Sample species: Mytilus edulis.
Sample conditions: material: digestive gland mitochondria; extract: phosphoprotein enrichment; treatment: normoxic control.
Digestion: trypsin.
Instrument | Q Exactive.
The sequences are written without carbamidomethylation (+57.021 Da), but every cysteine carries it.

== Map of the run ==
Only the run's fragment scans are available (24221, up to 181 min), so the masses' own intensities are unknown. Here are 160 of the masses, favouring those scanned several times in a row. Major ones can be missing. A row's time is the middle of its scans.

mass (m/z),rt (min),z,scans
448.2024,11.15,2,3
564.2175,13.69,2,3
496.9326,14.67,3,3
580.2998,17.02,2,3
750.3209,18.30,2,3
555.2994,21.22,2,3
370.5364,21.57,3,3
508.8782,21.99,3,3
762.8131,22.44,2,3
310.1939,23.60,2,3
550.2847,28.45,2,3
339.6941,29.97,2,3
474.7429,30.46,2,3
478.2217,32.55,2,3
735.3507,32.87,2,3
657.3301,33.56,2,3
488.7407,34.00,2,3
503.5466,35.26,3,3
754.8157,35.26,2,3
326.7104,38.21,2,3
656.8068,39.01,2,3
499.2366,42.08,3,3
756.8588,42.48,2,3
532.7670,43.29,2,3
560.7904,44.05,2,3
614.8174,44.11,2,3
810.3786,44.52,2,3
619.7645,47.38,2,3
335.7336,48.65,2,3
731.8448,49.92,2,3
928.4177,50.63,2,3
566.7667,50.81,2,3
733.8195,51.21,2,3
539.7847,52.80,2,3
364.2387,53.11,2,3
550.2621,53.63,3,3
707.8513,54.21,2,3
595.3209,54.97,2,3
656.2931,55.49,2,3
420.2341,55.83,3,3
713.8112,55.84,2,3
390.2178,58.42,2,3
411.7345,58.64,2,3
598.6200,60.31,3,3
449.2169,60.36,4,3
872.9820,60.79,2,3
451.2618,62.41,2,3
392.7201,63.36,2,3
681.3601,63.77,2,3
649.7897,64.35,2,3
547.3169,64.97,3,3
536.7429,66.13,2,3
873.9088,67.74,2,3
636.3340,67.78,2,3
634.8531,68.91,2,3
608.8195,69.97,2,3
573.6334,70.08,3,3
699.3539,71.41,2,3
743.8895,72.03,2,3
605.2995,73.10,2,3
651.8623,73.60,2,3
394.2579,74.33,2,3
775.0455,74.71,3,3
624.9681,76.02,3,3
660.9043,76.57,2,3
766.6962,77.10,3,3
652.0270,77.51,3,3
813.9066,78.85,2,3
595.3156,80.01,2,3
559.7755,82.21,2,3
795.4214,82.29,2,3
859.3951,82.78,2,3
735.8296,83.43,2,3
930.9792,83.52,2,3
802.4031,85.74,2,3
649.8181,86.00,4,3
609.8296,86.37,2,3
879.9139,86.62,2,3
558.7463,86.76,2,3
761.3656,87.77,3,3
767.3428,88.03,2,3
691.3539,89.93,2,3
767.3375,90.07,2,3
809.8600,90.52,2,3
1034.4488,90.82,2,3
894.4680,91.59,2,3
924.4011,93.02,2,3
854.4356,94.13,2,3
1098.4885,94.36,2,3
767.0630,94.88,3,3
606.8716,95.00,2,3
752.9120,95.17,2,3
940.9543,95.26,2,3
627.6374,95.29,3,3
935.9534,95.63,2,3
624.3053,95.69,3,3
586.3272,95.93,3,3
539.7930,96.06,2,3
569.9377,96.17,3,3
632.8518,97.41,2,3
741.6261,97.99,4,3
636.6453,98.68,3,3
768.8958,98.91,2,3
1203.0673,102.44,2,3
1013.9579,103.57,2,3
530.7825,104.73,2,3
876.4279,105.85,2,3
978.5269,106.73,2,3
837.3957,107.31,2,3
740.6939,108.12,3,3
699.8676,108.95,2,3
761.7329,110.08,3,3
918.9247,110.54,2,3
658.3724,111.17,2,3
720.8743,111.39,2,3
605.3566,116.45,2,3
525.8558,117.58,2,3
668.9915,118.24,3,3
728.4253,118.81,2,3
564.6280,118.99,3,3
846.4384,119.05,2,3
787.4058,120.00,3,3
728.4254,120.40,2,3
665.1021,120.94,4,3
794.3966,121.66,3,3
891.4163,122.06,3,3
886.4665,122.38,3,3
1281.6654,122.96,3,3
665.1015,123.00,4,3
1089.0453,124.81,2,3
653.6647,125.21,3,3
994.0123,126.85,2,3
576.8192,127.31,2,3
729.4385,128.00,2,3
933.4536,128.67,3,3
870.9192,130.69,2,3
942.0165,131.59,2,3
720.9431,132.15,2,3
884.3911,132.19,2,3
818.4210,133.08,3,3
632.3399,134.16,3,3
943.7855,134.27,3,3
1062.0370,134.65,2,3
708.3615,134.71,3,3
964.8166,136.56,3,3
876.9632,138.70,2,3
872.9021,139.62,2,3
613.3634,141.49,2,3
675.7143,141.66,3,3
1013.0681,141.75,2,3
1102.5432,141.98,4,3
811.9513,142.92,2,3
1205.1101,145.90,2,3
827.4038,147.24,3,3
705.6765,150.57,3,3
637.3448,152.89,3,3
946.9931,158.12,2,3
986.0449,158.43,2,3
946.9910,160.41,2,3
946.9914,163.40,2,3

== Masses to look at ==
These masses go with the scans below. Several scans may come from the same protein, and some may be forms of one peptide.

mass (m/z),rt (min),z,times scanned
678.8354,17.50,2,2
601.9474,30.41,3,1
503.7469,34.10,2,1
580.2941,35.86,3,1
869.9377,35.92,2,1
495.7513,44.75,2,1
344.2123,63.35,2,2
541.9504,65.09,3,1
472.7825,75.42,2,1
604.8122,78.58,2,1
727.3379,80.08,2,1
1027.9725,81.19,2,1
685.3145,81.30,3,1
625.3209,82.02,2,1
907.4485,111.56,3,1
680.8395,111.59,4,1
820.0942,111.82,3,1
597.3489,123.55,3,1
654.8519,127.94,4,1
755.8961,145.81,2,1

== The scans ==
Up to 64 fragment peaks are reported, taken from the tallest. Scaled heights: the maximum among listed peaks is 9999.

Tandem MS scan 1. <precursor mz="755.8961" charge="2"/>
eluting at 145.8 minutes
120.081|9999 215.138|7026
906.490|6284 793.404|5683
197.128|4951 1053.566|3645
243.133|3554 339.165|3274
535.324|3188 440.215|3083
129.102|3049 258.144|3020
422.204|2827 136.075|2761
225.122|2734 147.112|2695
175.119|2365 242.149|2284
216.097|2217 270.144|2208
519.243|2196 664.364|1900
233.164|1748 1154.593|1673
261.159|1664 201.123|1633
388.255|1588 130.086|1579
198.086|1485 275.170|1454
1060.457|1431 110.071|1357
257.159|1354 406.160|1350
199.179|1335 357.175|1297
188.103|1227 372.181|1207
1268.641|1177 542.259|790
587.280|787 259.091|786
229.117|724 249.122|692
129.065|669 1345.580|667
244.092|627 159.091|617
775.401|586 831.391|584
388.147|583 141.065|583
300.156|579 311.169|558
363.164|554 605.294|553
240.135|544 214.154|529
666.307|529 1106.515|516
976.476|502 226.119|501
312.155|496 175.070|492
Match: ELNTFIEEFLQK, 99%
Fragment matches: {"y1": 147.112, "y2": 275.170, "y3": 388.255, "y4": 535.324, "y5": 664.364, "y6": 793.404, "y7": 906.490, "y8": 1053.566, "y9": 1154.593, "y10": 1268.641, "b2": 243.133, "b3": 357.175, "b5": 605.294, "b8": 976.476, "y1-H2O": 129.102, "y1-NH3": 130.086, "y2-H2O": 257.159, "y2-NH3": 258.144, "y6-H2O": 775.401, "b2-H2O": 225.122, "b3-H2O": 339.165, "b4-H2O": 440.215, "b5-H2O": 587.280, "b9-NH3": 1106.515, "a2": 215.138, "internal NT-CO": 188.103, "internal NT-H2O": 198.086, "internal LQ-CO": 214.154, "internal NT": 216.097, "internal FI-CO": 233.164, "internal LQ": 242.149, "internal TF": 249.122, "internal EE": 259.091, "internal FI": 261.159, "internal NTF": 363.164, "internal EEF-H2O": 388.147, "internal EEF": 406.160, "internal FIEE": 519.243, "immonium F": 120.081}

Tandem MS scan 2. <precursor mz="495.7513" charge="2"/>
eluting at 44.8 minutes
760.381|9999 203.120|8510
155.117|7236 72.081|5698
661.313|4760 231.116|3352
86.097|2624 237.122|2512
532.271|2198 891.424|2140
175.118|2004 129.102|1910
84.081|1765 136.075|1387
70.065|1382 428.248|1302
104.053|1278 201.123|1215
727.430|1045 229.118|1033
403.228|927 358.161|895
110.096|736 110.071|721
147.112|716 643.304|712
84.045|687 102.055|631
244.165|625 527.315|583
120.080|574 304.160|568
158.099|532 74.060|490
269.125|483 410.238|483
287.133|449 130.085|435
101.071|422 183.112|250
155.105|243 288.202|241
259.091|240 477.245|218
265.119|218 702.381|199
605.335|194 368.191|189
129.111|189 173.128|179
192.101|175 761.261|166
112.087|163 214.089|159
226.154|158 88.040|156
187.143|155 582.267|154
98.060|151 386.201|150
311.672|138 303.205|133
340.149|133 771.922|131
Match: VMVEEVER, 99%
Fragment matches: {"y1": 175.118, "y2": 304.160, "y3": 403.228, "y4": 532.271, "y5": 661.313, "y6": 760.381, "y7": 891.424, "b2": 231.116, "y2-NH3": 287.133, "y3-NH3": 386.201, "y5-H2O": 643.304, "a2": 203.120, "internal VE-CO": 201.123, "internal VE": 229.118, "internal EE": 259.091, "internal VEE-H2O": 340.149, "internal VEE": 358.161, "immonium V": 72.081, "immonium E-H2O": 84.045, "immonium E": 102.055, "immonium M": 104.053, "immonium R-NH3": 112.087}

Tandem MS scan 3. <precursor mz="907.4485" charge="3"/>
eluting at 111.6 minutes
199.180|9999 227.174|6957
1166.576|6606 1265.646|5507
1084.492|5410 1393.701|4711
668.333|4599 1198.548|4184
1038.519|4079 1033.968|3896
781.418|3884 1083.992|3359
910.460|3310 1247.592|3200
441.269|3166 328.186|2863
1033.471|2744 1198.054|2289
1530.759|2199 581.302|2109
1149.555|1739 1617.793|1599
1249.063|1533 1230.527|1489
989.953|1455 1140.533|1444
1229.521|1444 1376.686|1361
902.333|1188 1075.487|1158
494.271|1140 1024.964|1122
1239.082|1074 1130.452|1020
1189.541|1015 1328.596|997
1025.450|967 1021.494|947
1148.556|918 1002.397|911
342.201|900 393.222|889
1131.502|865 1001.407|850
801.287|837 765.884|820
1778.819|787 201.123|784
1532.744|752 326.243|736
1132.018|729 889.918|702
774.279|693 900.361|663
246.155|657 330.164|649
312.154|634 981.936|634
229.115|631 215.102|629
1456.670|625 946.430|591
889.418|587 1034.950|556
Match: LIVDLTSSNCSHQVQQELSSTFAR, 99%
Fragment matches: {"y2": 246.155, "y3": 393.222, "y4": 494.271, "y5": 581.302, "y6": 668.333, "y7": 781.418, "y8": 910.460, "y9": 1038.519, "y10": 1166.576, "y11": 1265.646, "y12": 1393.701, "y13": 1530.759, "y13^2+": 765.884, "y14": 1617.793, "y15^2+": 889.418, "y16^2+": 946.430, "y17^2+": 989.953, "y18^2+": 1033.471, "y19^2+": 1083.992, "y20^2+": 1140.533, "y21^2+": 1198.054, "y22^2+": 1247.592, "b2": 227.174, "b3": 326.243, "b4": 441.269, "y9-NH3": 1021.494, "y10-H2O": 1148.556, "y10-NH3": 1149.555, "y12-NH3": 1376.686, "y18-NH3^2+": 1024.964, "y19-NH3^2+": 1075.487, "y20-NH3^2+": 1132.018, "y21-NH3^2+": 1189.541, "a2": 199.180, "internal LS": 201.123, "internal VD": 215.102, "internal DLT-H2O": 312.154, "internal IVD": 328.186, "internal DLT": 330.164, "y15^2+ 13C": 889.918, "y18^2+ 13C": 1033.968, "y19^2+ 13C": 1084.492, "y21^2+ 13C": 1198.548}

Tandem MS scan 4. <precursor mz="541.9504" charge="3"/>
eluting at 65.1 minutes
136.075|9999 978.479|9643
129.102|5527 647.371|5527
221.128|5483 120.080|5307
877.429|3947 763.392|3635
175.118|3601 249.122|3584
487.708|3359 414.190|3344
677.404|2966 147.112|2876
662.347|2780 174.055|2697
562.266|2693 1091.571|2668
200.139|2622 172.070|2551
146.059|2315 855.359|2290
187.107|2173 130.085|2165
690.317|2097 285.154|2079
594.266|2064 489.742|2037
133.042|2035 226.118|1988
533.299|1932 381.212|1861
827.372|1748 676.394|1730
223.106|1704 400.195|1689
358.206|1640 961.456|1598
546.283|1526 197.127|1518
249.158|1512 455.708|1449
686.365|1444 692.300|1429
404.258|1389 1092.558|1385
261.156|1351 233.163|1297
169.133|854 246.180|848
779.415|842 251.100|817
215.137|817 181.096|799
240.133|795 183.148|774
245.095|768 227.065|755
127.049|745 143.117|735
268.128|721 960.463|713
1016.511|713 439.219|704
Match: NGLTFITNTEETKR, 99%
Fragment matches: {"y1": 175.118, "y3": 404.258, "y4": 533.299, "y5": 662.347, "y6": 763.392, "y7": 877.429, "y7^2+": 439.219, "y8": 978.479, "y8^2+": 489.742, "y9": 1091.571, "y9^2+": 546.283, "b2": 172.070, "b3": 285.154, "y8-H2O": 960.463, "y8-NH3": 961.456, "b3-NH3": 268.128, "immonium F": 120.080}

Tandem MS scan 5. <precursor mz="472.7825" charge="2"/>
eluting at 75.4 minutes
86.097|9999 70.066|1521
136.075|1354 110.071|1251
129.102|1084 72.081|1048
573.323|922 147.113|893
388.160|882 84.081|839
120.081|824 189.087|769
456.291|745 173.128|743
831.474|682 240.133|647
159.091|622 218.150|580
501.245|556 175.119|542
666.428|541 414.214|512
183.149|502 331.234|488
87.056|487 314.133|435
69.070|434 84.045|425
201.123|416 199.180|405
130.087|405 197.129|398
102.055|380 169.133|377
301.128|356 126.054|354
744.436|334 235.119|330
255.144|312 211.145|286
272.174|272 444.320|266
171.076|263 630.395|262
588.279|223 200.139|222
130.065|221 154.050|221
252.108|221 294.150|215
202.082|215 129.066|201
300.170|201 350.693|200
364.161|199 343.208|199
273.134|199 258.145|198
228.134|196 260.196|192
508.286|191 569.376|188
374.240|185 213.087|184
Match: ISNWLIAK, 99%
Fragment matches: {"y1": 147.113, "y2": 218.150, "y3": 331.234, "y4": 444.320, "y5": 630.395, "y6": 744.436, "y7": 831.474, "b2": 201.123, "b4": 501.245, "y1-H2O": 129.102, "y1-NH3": 130.087, "y2-H2O": 200.139, "a2": 173.128, "internal SN": 202.082, "internal WL-CO": 272.174, "internal NW-CO": 273.134, "internal WL": 300.170, "internal NW": 301.128, "internal SNW": 388.160, "internal NWL": 414.214, "immonium K-NH3": 84.081, "immonium L/I": 86.097, "immonium N": 87.056, "immonium W": 159.091}

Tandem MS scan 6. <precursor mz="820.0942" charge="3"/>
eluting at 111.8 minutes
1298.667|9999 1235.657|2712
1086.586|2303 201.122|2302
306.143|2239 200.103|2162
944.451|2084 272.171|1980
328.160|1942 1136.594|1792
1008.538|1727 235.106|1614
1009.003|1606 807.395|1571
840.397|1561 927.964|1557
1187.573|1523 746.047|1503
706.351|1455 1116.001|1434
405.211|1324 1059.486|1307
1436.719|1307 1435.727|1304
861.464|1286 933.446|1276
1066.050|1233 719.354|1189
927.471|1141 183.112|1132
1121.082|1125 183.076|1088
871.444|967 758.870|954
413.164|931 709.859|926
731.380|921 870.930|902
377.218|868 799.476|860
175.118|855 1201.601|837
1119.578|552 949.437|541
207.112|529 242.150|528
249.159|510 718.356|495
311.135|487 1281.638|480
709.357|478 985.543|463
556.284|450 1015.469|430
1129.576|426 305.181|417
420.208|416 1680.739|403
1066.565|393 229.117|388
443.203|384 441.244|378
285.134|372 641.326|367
Match: none found

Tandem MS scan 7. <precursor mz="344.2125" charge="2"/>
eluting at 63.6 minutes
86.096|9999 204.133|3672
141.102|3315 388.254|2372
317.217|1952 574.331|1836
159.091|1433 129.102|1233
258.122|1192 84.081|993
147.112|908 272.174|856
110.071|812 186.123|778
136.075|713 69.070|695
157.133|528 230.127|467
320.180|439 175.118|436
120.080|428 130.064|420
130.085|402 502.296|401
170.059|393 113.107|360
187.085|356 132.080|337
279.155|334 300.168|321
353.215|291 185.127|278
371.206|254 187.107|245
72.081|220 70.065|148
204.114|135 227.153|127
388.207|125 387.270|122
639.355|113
Match: no reliable match

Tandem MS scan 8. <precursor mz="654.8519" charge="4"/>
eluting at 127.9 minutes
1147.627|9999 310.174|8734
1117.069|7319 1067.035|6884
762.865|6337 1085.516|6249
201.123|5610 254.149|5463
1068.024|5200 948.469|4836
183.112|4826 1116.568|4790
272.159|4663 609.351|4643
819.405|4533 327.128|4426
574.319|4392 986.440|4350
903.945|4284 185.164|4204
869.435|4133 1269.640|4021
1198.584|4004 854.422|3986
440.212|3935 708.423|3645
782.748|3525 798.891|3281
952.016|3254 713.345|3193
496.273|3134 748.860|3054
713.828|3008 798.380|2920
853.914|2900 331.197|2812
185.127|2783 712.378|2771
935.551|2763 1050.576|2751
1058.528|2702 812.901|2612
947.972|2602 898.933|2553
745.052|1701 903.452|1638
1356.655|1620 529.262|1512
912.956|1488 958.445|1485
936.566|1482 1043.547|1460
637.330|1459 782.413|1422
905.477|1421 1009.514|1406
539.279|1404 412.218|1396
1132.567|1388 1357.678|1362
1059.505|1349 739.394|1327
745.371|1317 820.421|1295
Match: LSALVDDFARPFHPDNLVLSVYK, 99%
Fragment matches: {"y2": 310.174, "y4": 496.273, "y5": 609.351, "y6": 708.423, "y8": 935.551, "y9": 1050.576, "y10": 1147.627, "y10^2+": 574.319, "y16^2+": 952.016, "y17^2+": 1009.514, "y18^2+": 1067.035, "y19^2+": 1116.568, "y20^3+": 782.413, "b2": 201.123, "b3": 272.159, "y18-NH3^2+": 1058.528, "b2-H2O": 183.112, "b3-H2O": 254.149, "internal PDN": 327.128, "internal PDNL": 440.212, "internal PDNLV": 539.279, "y20^3+ 13C": 782.748, "y19^2+ 13C": 1117.069}

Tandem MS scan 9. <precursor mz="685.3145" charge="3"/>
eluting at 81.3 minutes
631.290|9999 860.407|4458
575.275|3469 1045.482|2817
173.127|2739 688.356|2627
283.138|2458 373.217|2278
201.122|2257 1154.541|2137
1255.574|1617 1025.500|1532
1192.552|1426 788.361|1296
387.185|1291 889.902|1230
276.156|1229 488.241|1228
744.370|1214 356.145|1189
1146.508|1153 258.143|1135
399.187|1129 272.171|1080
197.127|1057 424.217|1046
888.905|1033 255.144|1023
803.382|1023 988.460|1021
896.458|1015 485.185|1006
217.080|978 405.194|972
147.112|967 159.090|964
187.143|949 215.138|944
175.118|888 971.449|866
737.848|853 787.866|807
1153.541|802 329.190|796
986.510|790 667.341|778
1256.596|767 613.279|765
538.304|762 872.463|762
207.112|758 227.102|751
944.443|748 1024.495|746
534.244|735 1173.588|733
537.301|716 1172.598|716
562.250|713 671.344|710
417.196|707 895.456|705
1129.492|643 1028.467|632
Match: TVDTYPGQFGQGDISDTPR, 90%
Fragment matches: {"y1": 175.118, "y2": 272.171, "y3": 373.217, "y4": 488.241, "y5": 575.275, "y6": 688.356, "y7": 803.382, "y8": 860.407, "y9": 988.460, "y10": 1045.482, "y11": 1192.552, "y14^2+": 737.848, "b2": 201.122, "b4": 417.196, "y2-NH3": 255.144, "y9-NH3": 971.449, "y10-NH3": 1028.467, "b4-H2O": 399.187, "b5-H2O": 562.250, "a2": 173.127, "internal PGQ": 283.138}

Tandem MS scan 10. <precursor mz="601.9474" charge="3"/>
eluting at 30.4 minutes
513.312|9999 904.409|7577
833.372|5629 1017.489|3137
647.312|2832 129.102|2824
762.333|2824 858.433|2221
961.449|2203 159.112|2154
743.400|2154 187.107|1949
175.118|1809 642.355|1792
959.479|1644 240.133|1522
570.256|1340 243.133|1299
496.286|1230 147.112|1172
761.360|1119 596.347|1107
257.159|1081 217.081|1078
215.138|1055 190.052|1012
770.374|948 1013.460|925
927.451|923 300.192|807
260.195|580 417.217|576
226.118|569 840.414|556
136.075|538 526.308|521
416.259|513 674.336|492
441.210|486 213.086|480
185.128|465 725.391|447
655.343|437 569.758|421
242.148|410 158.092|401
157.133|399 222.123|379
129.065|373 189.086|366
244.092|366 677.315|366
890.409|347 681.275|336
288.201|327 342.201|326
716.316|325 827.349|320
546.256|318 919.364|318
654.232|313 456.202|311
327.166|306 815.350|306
Match: EKSENEQTDTEPQLR, 99%
Fragment matches: {"y1": 175.118, "y2": 288.201, "y3": 416.259, "y4": 513.312, "y4^2+": 257.159, "y5": 642.355, "y6": 743.400, "y7": 858.433, "y8": 959.479, "y1-NH3": 158.092, "y4-NH3": 496.286, "y6-H2O": 725.391, "y7-H2O": 840.414, "b2-H2O": 240.133, "b3-H2O": 327.166, "b4-H2O": 456.202, "b7-H2O": 827.349}

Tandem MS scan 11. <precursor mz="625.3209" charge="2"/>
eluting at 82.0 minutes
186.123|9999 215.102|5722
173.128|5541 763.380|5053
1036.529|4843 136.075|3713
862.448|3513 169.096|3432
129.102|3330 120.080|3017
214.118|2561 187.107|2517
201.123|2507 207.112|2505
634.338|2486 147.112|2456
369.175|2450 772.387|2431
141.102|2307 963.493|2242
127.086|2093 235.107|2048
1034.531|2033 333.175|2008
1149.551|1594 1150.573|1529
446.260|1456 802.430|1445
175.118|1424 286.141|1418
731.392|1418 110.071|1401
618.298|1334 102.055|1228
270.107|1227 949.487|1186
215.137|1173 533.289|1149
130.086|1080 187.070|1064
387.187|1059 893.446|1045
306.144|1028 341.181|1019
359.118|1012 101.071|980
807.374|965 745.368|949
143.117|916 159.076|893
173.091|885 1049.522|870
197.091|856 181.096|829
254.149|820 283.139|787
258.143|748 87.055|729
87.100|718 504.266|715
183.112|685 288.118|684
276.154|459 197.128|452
Match: NVSFALNDEIK, 85%; else anything else, 15%
Fragment matches: {"y1": 147.112, "y4": 504.266, "y6": 731.392, "y7": 802.430, "y8": 949.487, "y9": 1036.529, "b2": 214.118, "y1-H2O": 129.102, "y1-NH3": 130.086, "b2-NH3": 197.091, "b3-H2O": 283.139, "a1": 87.055, "a2": 186.123, "internal SFA": 306.144, "internal NDE": 359.118, "immonium E": 102.055, "immonium F": 120.080}
Likely interfering peptide: VDATVETSLGEK/2 at m/z 624.82, with b2 215.102, y2 276.154, b3 286.141, y3 333.175, b4 387.187, y4 446.260, y5 533.289, y6 634.338, y7 763.380, y8 862.448, y9 963.493, y10 1034.531

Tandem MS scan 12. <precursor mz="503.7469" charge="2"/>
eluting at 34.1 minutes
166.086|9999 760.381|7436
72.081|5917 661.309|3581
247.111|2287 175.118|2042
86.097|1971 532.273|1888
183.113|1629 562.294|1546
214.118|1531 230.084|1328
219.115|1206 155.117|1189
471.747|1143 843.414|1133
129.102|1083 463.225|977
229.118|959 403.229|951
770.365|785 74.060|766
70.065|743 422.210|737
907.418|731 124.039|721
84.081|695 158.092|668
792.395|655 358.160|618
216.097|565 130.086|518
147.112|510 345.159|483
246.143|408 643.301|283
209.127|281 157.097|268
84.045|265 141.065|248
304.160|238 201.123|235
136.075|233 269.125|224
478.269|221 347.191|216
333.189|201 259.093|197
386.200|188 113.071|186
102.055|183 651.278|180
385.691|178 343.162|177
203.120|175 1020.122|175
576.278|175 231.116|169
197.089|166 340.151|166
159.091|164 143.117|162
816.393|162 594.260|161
Relative to scan 2, this peptide measures about 15.99 Da heavier. Shared peaks include that scan's y1, y2, y3, y4, y5 and y6. Moved by the same mass: scan 2's b2 to 247.111, y7 to 907.418.
Match: VM[Oxidation]VEEVER, 99%
Fragment matches: {"y1": 175.118, "y2": 304.160, "y3": 403.229, "y4": 532.273, "y5": 661.309, "y6": 760.381, "y7": 907.418, "b2": 247.111, "y1-NH3": 158.092, "y3-NH3": 386.200, "y5-H2O": 643.301, "y7-CH4SO": 843.414, "b2-CH4SO": 183.113, "a2": 219.115, "precursor-CH4SO^2+": 471.747, "internal VE-CO": 201.123, "internal VE": 229.118, "internal EE": 259.093, "internal VEE-H2O": 340.151, "internal VEE": 358.160, "immonium V": 72.081, "immonium E-H2O": 84.045, "immonium E": 102.055}

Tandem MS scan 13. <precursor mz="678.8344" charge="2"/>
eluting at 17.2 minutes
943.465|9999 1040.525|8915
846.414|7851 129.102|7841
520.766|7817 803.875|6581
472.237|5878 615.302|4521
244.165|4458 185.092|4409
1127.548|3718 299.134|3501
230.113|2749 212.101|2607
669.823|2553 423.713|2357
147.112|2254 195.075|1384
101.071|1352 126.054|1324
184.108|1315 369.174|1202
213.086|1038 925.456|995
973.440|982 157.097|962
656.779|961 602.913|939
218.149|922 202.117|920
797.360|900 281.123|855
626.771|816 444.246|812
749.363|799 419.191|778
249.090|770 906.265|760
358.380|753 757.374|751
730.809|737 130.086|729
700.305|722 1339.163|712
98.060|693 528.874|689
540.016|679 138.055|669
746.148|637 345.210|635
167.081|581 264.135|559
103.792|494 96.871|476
Match: QTSPPPSTESTPK, 99%
Fragment matches: {"y1": 147.112, "y2": 244.165, "y3": 345.210, "y7": 749.363, "y8": 846.414, "y8^2+": 423.713, "y9": 943.465, "y9^2+": 472.237, "y10": 1040.525, "y10^2+": 520.766, "y11": 1127.548, "b2": 230.113, "y1-H2O": 129.102, "y1-NH3": 130.086, "y9-H2O": 925.456, "b2-H2O": 212.101, "b2-NH3": 213.086, "b3-H2O": 299.134, "a1": 101.071, "a2": 202.117, "precursor-H2O^2+": 669.823, "internal SP-CO": 157.097, "internal SP-H2O": 167.081, "internal SP": 185.092}

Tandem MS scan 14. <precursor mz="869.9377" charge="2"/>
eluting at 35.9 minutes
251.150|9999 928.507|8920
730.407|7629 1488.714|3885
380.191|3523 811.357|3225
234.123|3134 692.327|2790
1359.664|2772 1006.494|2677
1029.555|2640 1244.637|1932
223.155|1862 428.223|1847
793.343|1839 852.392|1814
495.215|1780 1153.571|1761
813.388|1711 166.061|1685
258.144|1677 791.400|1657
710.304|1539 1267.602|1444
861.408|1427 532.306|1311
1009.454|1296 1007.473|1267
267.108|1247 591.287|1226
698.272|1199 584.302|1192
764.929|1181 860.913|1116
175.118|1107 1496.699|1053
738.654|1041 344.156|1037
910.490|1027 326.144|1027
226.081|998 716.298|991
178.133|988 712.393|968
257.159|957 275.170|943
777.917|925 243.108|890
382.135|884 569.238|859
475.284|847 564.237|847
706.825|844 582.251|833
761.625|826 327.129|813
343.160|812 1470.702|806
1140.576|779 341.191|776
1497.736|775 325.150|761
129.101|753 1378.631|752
Match: LHEDSQTPTPTGSLQK, 99%
Fragment matches: {"y2": 275.170, "y4": 475.284, "y5": 532.306, "y7": 730.407, "y9": 928.507, "y10": 1029.555, "y12": 1244.637, "y13": 1359.664, "y14": 1488.714, "y15^2+": 813.388, "b2": 251.150, "b3": 380.191, "b4": 495.215, "b5": 582.251, "b6": 710.304, "b7": 811.357, "b9": 1009.454, "y1-H2O": 129.101, "y2-H2O": 257.159, "y2-NH3": 258.144, "y7-H2O": 712.393, "y9-H2O": 910.490, "y11-NH3": 1140.576, "y14-H2O": 1470.702, "b5-H2O": 564.237, "b7-H2O": 793.343, "a2": 223.155, "precursor-H2O^2+": 860.913, "precursor-NH3^2+": 861.408, "internal HE": 267.108, "internal PTGS": 343.160, "internal HED": 382.135, "internal PTGSLQ": 584.302}

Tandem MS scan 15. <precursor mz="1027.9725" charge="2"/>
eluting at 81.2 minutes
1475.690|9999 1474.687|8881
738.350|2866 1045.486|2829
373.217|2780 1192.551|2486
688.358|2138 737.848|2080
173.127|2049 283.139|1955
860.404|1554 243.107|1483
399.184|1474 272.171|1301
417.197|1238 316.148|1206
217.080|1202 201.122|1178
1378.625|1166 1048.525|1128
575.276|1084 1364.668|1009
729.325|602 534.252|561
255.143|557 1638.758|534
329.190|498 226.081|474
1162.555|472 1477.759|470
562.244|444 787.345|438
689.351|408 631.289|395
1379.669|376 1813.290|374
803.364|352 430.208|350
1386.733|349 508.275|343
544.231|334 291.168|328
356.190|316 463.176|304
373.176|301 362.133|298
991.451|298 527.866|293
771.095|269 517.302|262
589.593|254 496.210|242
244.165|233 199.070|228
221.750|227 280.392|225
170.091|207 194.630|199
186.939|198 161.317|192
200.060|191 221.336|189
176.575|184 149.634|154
Match: TVDTYPGQFGQGDISDTPR isolated at M+1, 70%; else TVDTYPGQ[Deamidated]FGQGDISDTPR, 20%
A deamidated peptide is hard to tell from a heavier isotope of the unmodified one.
Fragment matches for the first candidate: {"y2": 272.171, "y3": 373.217, "y5": 575.276, "y6": 688.358, "y8": 860.404, "y10": 1045.486, "y11": 1192.551, "y14": 1474.687, "y14^2+": 737.848, "b2": 201.122, "b3": 316.148, "b4": 417.197, "y2-NH3": 255.143, "y3-NH3": 356.190, "y14-NH3^2+": 729.325, "b4-H2O": 399.184, "b5-H2O": 562.244, "b9-H2O": 991.451, "a2": 173.127, "internal DT-H2O": 199.070, "internal DT": 217.080, "internal GQG": 243.107, "internal PGQ": 283.139, "internal PGQF": 430.208, "y14^2+ 13C": 738.350, "y14 13C": 1475.690}

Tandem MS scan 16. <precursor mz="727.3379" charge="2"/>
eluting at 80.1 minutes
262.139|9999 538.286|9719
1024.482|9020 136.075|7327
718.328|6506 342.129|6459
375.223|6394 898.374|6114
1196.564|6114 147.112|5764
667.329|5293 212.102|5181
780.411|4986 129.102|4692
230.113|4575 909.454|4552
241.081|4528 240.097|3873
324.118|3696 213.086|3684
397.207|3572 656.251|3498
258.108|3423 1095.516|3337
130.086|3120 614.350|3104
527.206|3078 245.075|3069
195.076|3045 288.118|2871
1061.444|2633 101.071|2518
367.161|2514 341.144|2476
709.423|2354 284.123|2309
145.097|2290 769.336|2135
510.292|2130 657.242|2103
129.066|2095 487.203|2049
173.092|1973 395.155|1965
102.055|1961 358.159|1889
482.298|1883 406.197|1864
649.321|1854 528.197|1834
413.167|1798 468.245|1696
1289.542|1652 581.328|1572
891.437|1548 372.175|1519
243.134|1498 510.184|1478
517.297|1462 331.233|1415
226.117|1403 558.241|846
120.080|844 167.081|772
Match: QETADELEYLDK, 99%
Fragment matches: {"y1": 147.112, "y2": 262.139, "y3": 375.223, "y4": 538.286, "y5": 667.329, "y6": 780.411, "y7": 909.454, "y8": 1024.482, "y9": 1095.516, "y10": 1196.564, "b2": 258.108, "y1-H2O": 129.102, "y1-NH3": 130.086, "y5-H2O": 649.321, "y7-H2O": 891.437, "b2-H2O": 240.097, "b2-NH3": 241.081, "b3-H2O": 341.144, "b3-NH3": 342.129, "b4-NH3": 413.167, "b5-H2O": 527.206, "b5-NH3": 528.197, "b6-H2O": 656.251, "b7-H2O": 769.336, "b8-H2O": 898.374, "b9-H2O": 1061.444, "b11-H2O": 1289.542, "a1": 101.071, "a2": 230.113, "precursor-H2O^2+": 718.328, "internal TA-CO": 145.097, "internal TA": 173.092, "internal EL": 243.134, "internal DE": 245.075, "internal TAD": 288.118, "internal DEL": 358.159, "internal ELE": 372.175, "internal LEY": 406.197, "internal DELE": 487.203, "immonium E": 102.055, "immonium Y": 136.075}

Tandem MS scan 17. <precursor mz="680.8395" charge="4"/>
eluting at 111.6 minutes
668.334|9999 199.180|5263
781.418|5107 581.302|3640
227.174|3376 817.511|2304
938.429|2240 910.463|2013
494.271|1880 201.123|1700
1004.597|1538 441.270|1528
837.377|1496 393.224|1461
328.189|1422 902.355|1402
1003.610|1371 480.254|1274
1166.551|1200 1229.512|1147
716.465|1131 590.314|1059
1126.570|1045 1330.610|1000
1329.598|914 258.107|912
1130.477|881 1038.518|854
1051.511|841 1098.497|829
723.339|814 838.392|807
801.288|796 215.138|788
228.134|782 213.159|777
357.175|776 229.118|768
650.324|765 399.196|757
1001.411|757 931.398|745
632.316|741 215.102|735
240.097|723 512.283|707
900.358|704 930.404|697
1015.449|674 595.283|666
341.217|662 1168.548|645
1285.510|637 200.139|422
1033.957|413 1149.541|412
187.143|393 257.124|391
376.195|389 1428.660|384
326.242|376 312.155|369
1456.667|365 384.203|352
Same neutral mass as scan 3, in a different charge state and at about the same time. Shared peaks include that scan's b4, y3, y4, y5, y6, y7, y8 and y9.
Match: LIVDLTSSNCSHQVQQELSSTFAR, 90%
Fragment matches: {"y3": 393.224, "y4": 494.271, "y5": 581.302, "y6": 668.334, "y7": 781.418, "y8": 910.463, "y9": 1038.518, "b2": 227.174, "b3": 326.242, "b4": 441.270, "y3-NH3": 376.195, "y6-H2O": 650.324, "y10-NH3": 1149.541, "a2": 199.180, "internal LT-CO": 187.143, "internal QV-CO": 200.139, "internal LS": 201.123, "internal IV": 213.159, "internal VD": 215.102, "internal LT": 215.138, "internal QV": 228.134, "internal DL": 229.118, "internal QE-H2O": 240.097, "internal QQ": 257.124, "internal QE": 258.107, "internal IVD": 328.189}

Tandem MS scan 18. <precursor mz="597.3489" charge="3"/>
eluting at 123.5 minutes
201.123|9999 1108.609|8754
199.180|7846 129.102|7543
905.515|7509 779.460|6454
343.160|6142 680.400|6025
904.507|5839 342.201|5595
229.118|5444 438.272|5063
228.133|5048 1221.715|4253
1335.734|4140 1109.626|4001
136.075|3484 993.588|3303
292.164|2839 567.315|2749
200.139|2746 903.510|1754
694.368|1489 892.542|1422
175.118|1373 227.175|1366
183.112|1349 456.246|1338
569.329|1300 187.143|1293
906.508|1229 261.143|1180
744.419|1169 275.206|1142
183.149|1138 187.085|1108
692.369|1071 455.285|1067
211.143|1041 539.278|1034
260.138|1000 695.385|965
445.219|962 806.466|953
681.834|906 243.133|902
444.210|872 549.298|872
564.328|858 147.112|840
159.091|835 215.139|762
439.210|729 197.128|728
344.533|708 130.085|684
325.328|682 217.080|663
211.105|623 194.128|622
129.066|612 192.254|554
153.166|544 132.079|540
Match: ILDINLDTIVLEYKK, 99%
Fragment matches: {"y1": 147.112, "y2": 275.206, "y3": 438.272, "y4": 567.315, "y5": 680.400, "y6": 779.460, "y7": 892.542, "y8": 993.588, "y9": 1108.609, "y10": 1221.715, "y11": 1335.734, "b2": 227.175, "b3": 342.201, "b4": 455.285, "b5": 569.329, "y1-H2O": 129.102, "y1-NH3": 130.085, "y4-H2O": 549.298, "a2": 199.180, "internal TI-CO": 187.143, "internal TI-H2O": 197.128, "internal IN-CO": 200.139, "internal LD-CO": 201.123, "internal TI": 215.139, "internal DT": 217.080, "internal IN": 228.133, "internal LD": 229.118, "internal LE": 243.133, "internal YK": 292.164, "internal DIN": 343.160, "internal NLDT": 444.210, "internal LDIN": 456.246, "immonium Y": 136.075}

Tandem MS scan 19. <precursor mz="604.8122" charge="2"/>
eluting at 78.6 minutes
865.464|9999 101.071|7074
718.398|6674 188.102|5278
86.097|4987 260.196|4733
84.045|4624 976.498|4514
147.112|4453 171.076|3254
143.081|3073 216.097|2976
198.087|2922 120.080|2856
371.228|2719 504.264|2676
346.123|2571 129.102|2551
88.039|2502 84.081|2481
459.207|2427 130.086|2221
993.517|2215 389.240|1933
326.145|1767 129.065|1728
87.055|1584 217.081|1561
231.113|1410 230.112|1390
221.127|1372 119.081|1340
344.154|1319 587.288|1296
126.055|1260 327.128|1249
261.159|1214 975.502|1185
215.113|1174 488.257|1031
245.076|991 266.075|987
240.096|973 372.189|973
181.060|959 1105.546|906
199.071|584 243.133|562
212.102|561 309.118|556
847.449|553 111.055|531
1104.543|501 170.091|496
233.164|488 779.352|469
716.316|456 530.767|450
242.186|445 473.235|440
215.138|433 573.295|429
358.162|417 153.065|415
Match: NTQFLTDELK, 99%
Fragment matches: {"y1": 147.112, "y2": 260.196, "y3": 389.240, "y4": 504.264, "y6": 718.398, "y7": 865.464, "y8": 993.517, "b2": 216.097, "b3": 344.154, "y1-H2O": 129.102, "y1-NH3": 130.086, "y2-H2O": 242.186, "y3-H2O": 371.228, "y7-H2O": 847.449, "y8-H2O": 975.502, "y8-NH3": 976.498, "y8-H2O^2+": 488.257, "b2-H2O": 198.087, "b2-NH3": 199.071, "b3-H2O": 326.145, "b3-NH3": 327.128, "a1": 87.055, "a2": 188.102, "internal TQ-H2O": 212.102, "internal LT": 215.138, "internal TD": 217.081, "internal TQ": 230.112, "internal FL-CO": 233.164, "internal EL": 243.133, "internal DE": 245.076, "internal FL": 261.159, "internal TDE": 346.123, "internal DEL": 358.162, "internal LTDE": 459.207, "immonium E-H2O": 84.045, "immonium K-NH3": 84.081, "immonium L/I": 86.097, "immonium D": 88.039, "immonium Q": 101.071, "immonium F": 120.080}

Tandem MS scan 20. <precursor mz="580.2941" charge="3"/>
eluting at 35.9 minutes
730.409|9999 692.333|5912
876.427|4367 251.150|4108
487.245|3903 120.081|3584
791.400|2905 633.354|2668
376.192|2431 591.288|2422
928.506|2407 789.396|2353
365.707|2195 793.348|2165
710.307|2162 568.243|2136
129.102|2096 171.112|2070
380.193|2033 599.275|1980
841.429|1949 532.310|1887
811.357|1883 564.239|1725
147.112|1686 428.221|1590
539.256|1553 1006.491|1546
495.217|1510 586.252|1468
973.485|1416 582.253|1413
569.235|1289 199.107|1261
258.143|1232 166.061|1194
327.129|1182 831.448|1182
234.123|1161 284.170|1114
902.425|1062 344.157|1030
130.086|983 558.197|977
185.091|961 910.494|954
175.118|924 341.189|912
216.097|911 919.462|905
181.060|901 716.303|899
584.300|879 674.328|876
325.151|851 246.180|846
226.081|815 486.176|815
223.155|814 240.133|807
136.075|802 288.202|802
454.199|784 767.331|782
Same neutral mass as scan 14, in a different charge state and at about the same time. Recurring here: scan 14's b3, b4, b5, b6, b7, y5, y7 and y9.
Match: LHEDSQTPTPTGSLQK, 99%
Fragment matches: {"y1": 147.112, "y5": 532.310, "y6": 633.354, "y7": 730.409, "y7^2+": 365.707, "y8": 831.448, "y9": 928.506, "b2": 251.150, "b3": 380.193, "b4": 495.217, "b5": 582.253, "b6": 710.307, "b7": 811.357, "y1-H2O": 129.102, "y1-NH3": 130.086, "y2-NH3": 258.143, "y9-H2O": 910.494, "b5-H2O": 564.239, "b7-H2O": 793.348, "a2": 223.155, "internal PTGSLQ": 584.300}
Likely interfering peptide: QNTQNFSQVTYSGHK/3 at m/z 580.28, with y2 284.170, y3 341.189, b3 344.157, y4 428.221, b5 586.252, y5 591.288, y6 692.333, y7 791.400, y8 919.462, y9 1006.491

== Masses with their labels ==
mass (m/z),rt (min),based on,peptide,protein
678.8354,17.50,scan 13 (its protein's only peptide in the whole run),QTSPPPSTESTPK,DBNL (A0A8S3UJV3) (rests on one peptide)
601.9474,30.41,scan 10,EKSENEQTDTEPQLR,Uncharacterized protein (A0A8S3QHA3)
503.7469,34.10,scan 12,VM[Oxidation]VEEVER,MFN2 (A0A8S3RX23)
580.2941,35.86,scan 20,LHEDSQTPTPTGSLQK,MFN2 (A0A8S3RX23)
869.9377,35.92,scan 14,LHEDSQTPTPTGSLQK,MFN2 (A0A8S3RX23)
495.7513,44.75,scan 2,VMVEEVER,MFN2 (A0A8S3RX23)
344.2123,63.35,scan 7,unknown,-
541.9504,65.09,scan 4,NGLTFITNTEETKR,G-protein coupled receptors family 1 profile domain-containing protein (A0A8S3QZ07)
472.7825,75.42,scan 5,ISNWLIAK,G-protein coupled receptors family 1 profile domain-containing protein (A0A8S3QZ07)
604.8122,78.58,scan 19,NTQFLTDELK,MFN2 (A0A8S3RX23)
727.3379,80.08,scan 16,QETADELEYLDK,MFN2 (A0A8S3RX23)
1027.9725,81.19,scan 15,TVDTYPGQFGQGDISDTPR isolated at M+1 (uncertain),MFN2 (A0A8S3RX23)
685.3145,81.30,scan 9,TVDTYPGQFGQGDISDTPR,MFN2 (A0A8S3RX23)
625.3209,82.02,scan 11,NVSFALNDEIK,MFN2 (A0A8S3RX23)
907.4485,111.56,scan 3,LIVDLTSSNCSHQVQQELSSTFAR,MFN2 (A0A8S3RX23)
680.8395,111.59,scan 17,LIVDLTSSNCSHQVQQELSSTFAR,MFN2 (A0A8S3RX23)
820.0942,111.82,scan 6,unknown,-
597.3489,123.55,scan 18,ILDINLDTIVLEYKK,Uncharacterized protein (A0A8S3QHA3)
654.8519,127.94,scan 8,LSALVDDFARPFHPDNLVLSVYK,MFN2 (A0A8S3RX23)
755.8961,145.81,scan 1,ELNTFIEEFLQK,MFN2 (A0A8S3RX23)

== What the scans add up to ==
- Scans 1, 2, 3, 8, 9, 11, 12, 14, 15, 16, 17, 19 and 20: 9 peptides of MFN2 (MEDL_27245, A0A8S3RX23). These scans cover residues 7-25, 282-291, 315-330, 396-407, 422-440, 442-464, 614-637 and 683-694 of its 756 residues.
- Scans 4 and 5: 2 peptides of G-protein coupled receptors family 1 profile domain-containing protein (MEDL_12996, A0A8S3QZ07). These scans cover residues 26-33 and 247-260 of its 393 residues.
- Scans 10 and 18: 2 peptides of Uncharacterized protein (MEDL_8996, A0A8S3QHA3). These scans cover residues 270-284 and 327-341 of its 350 residues.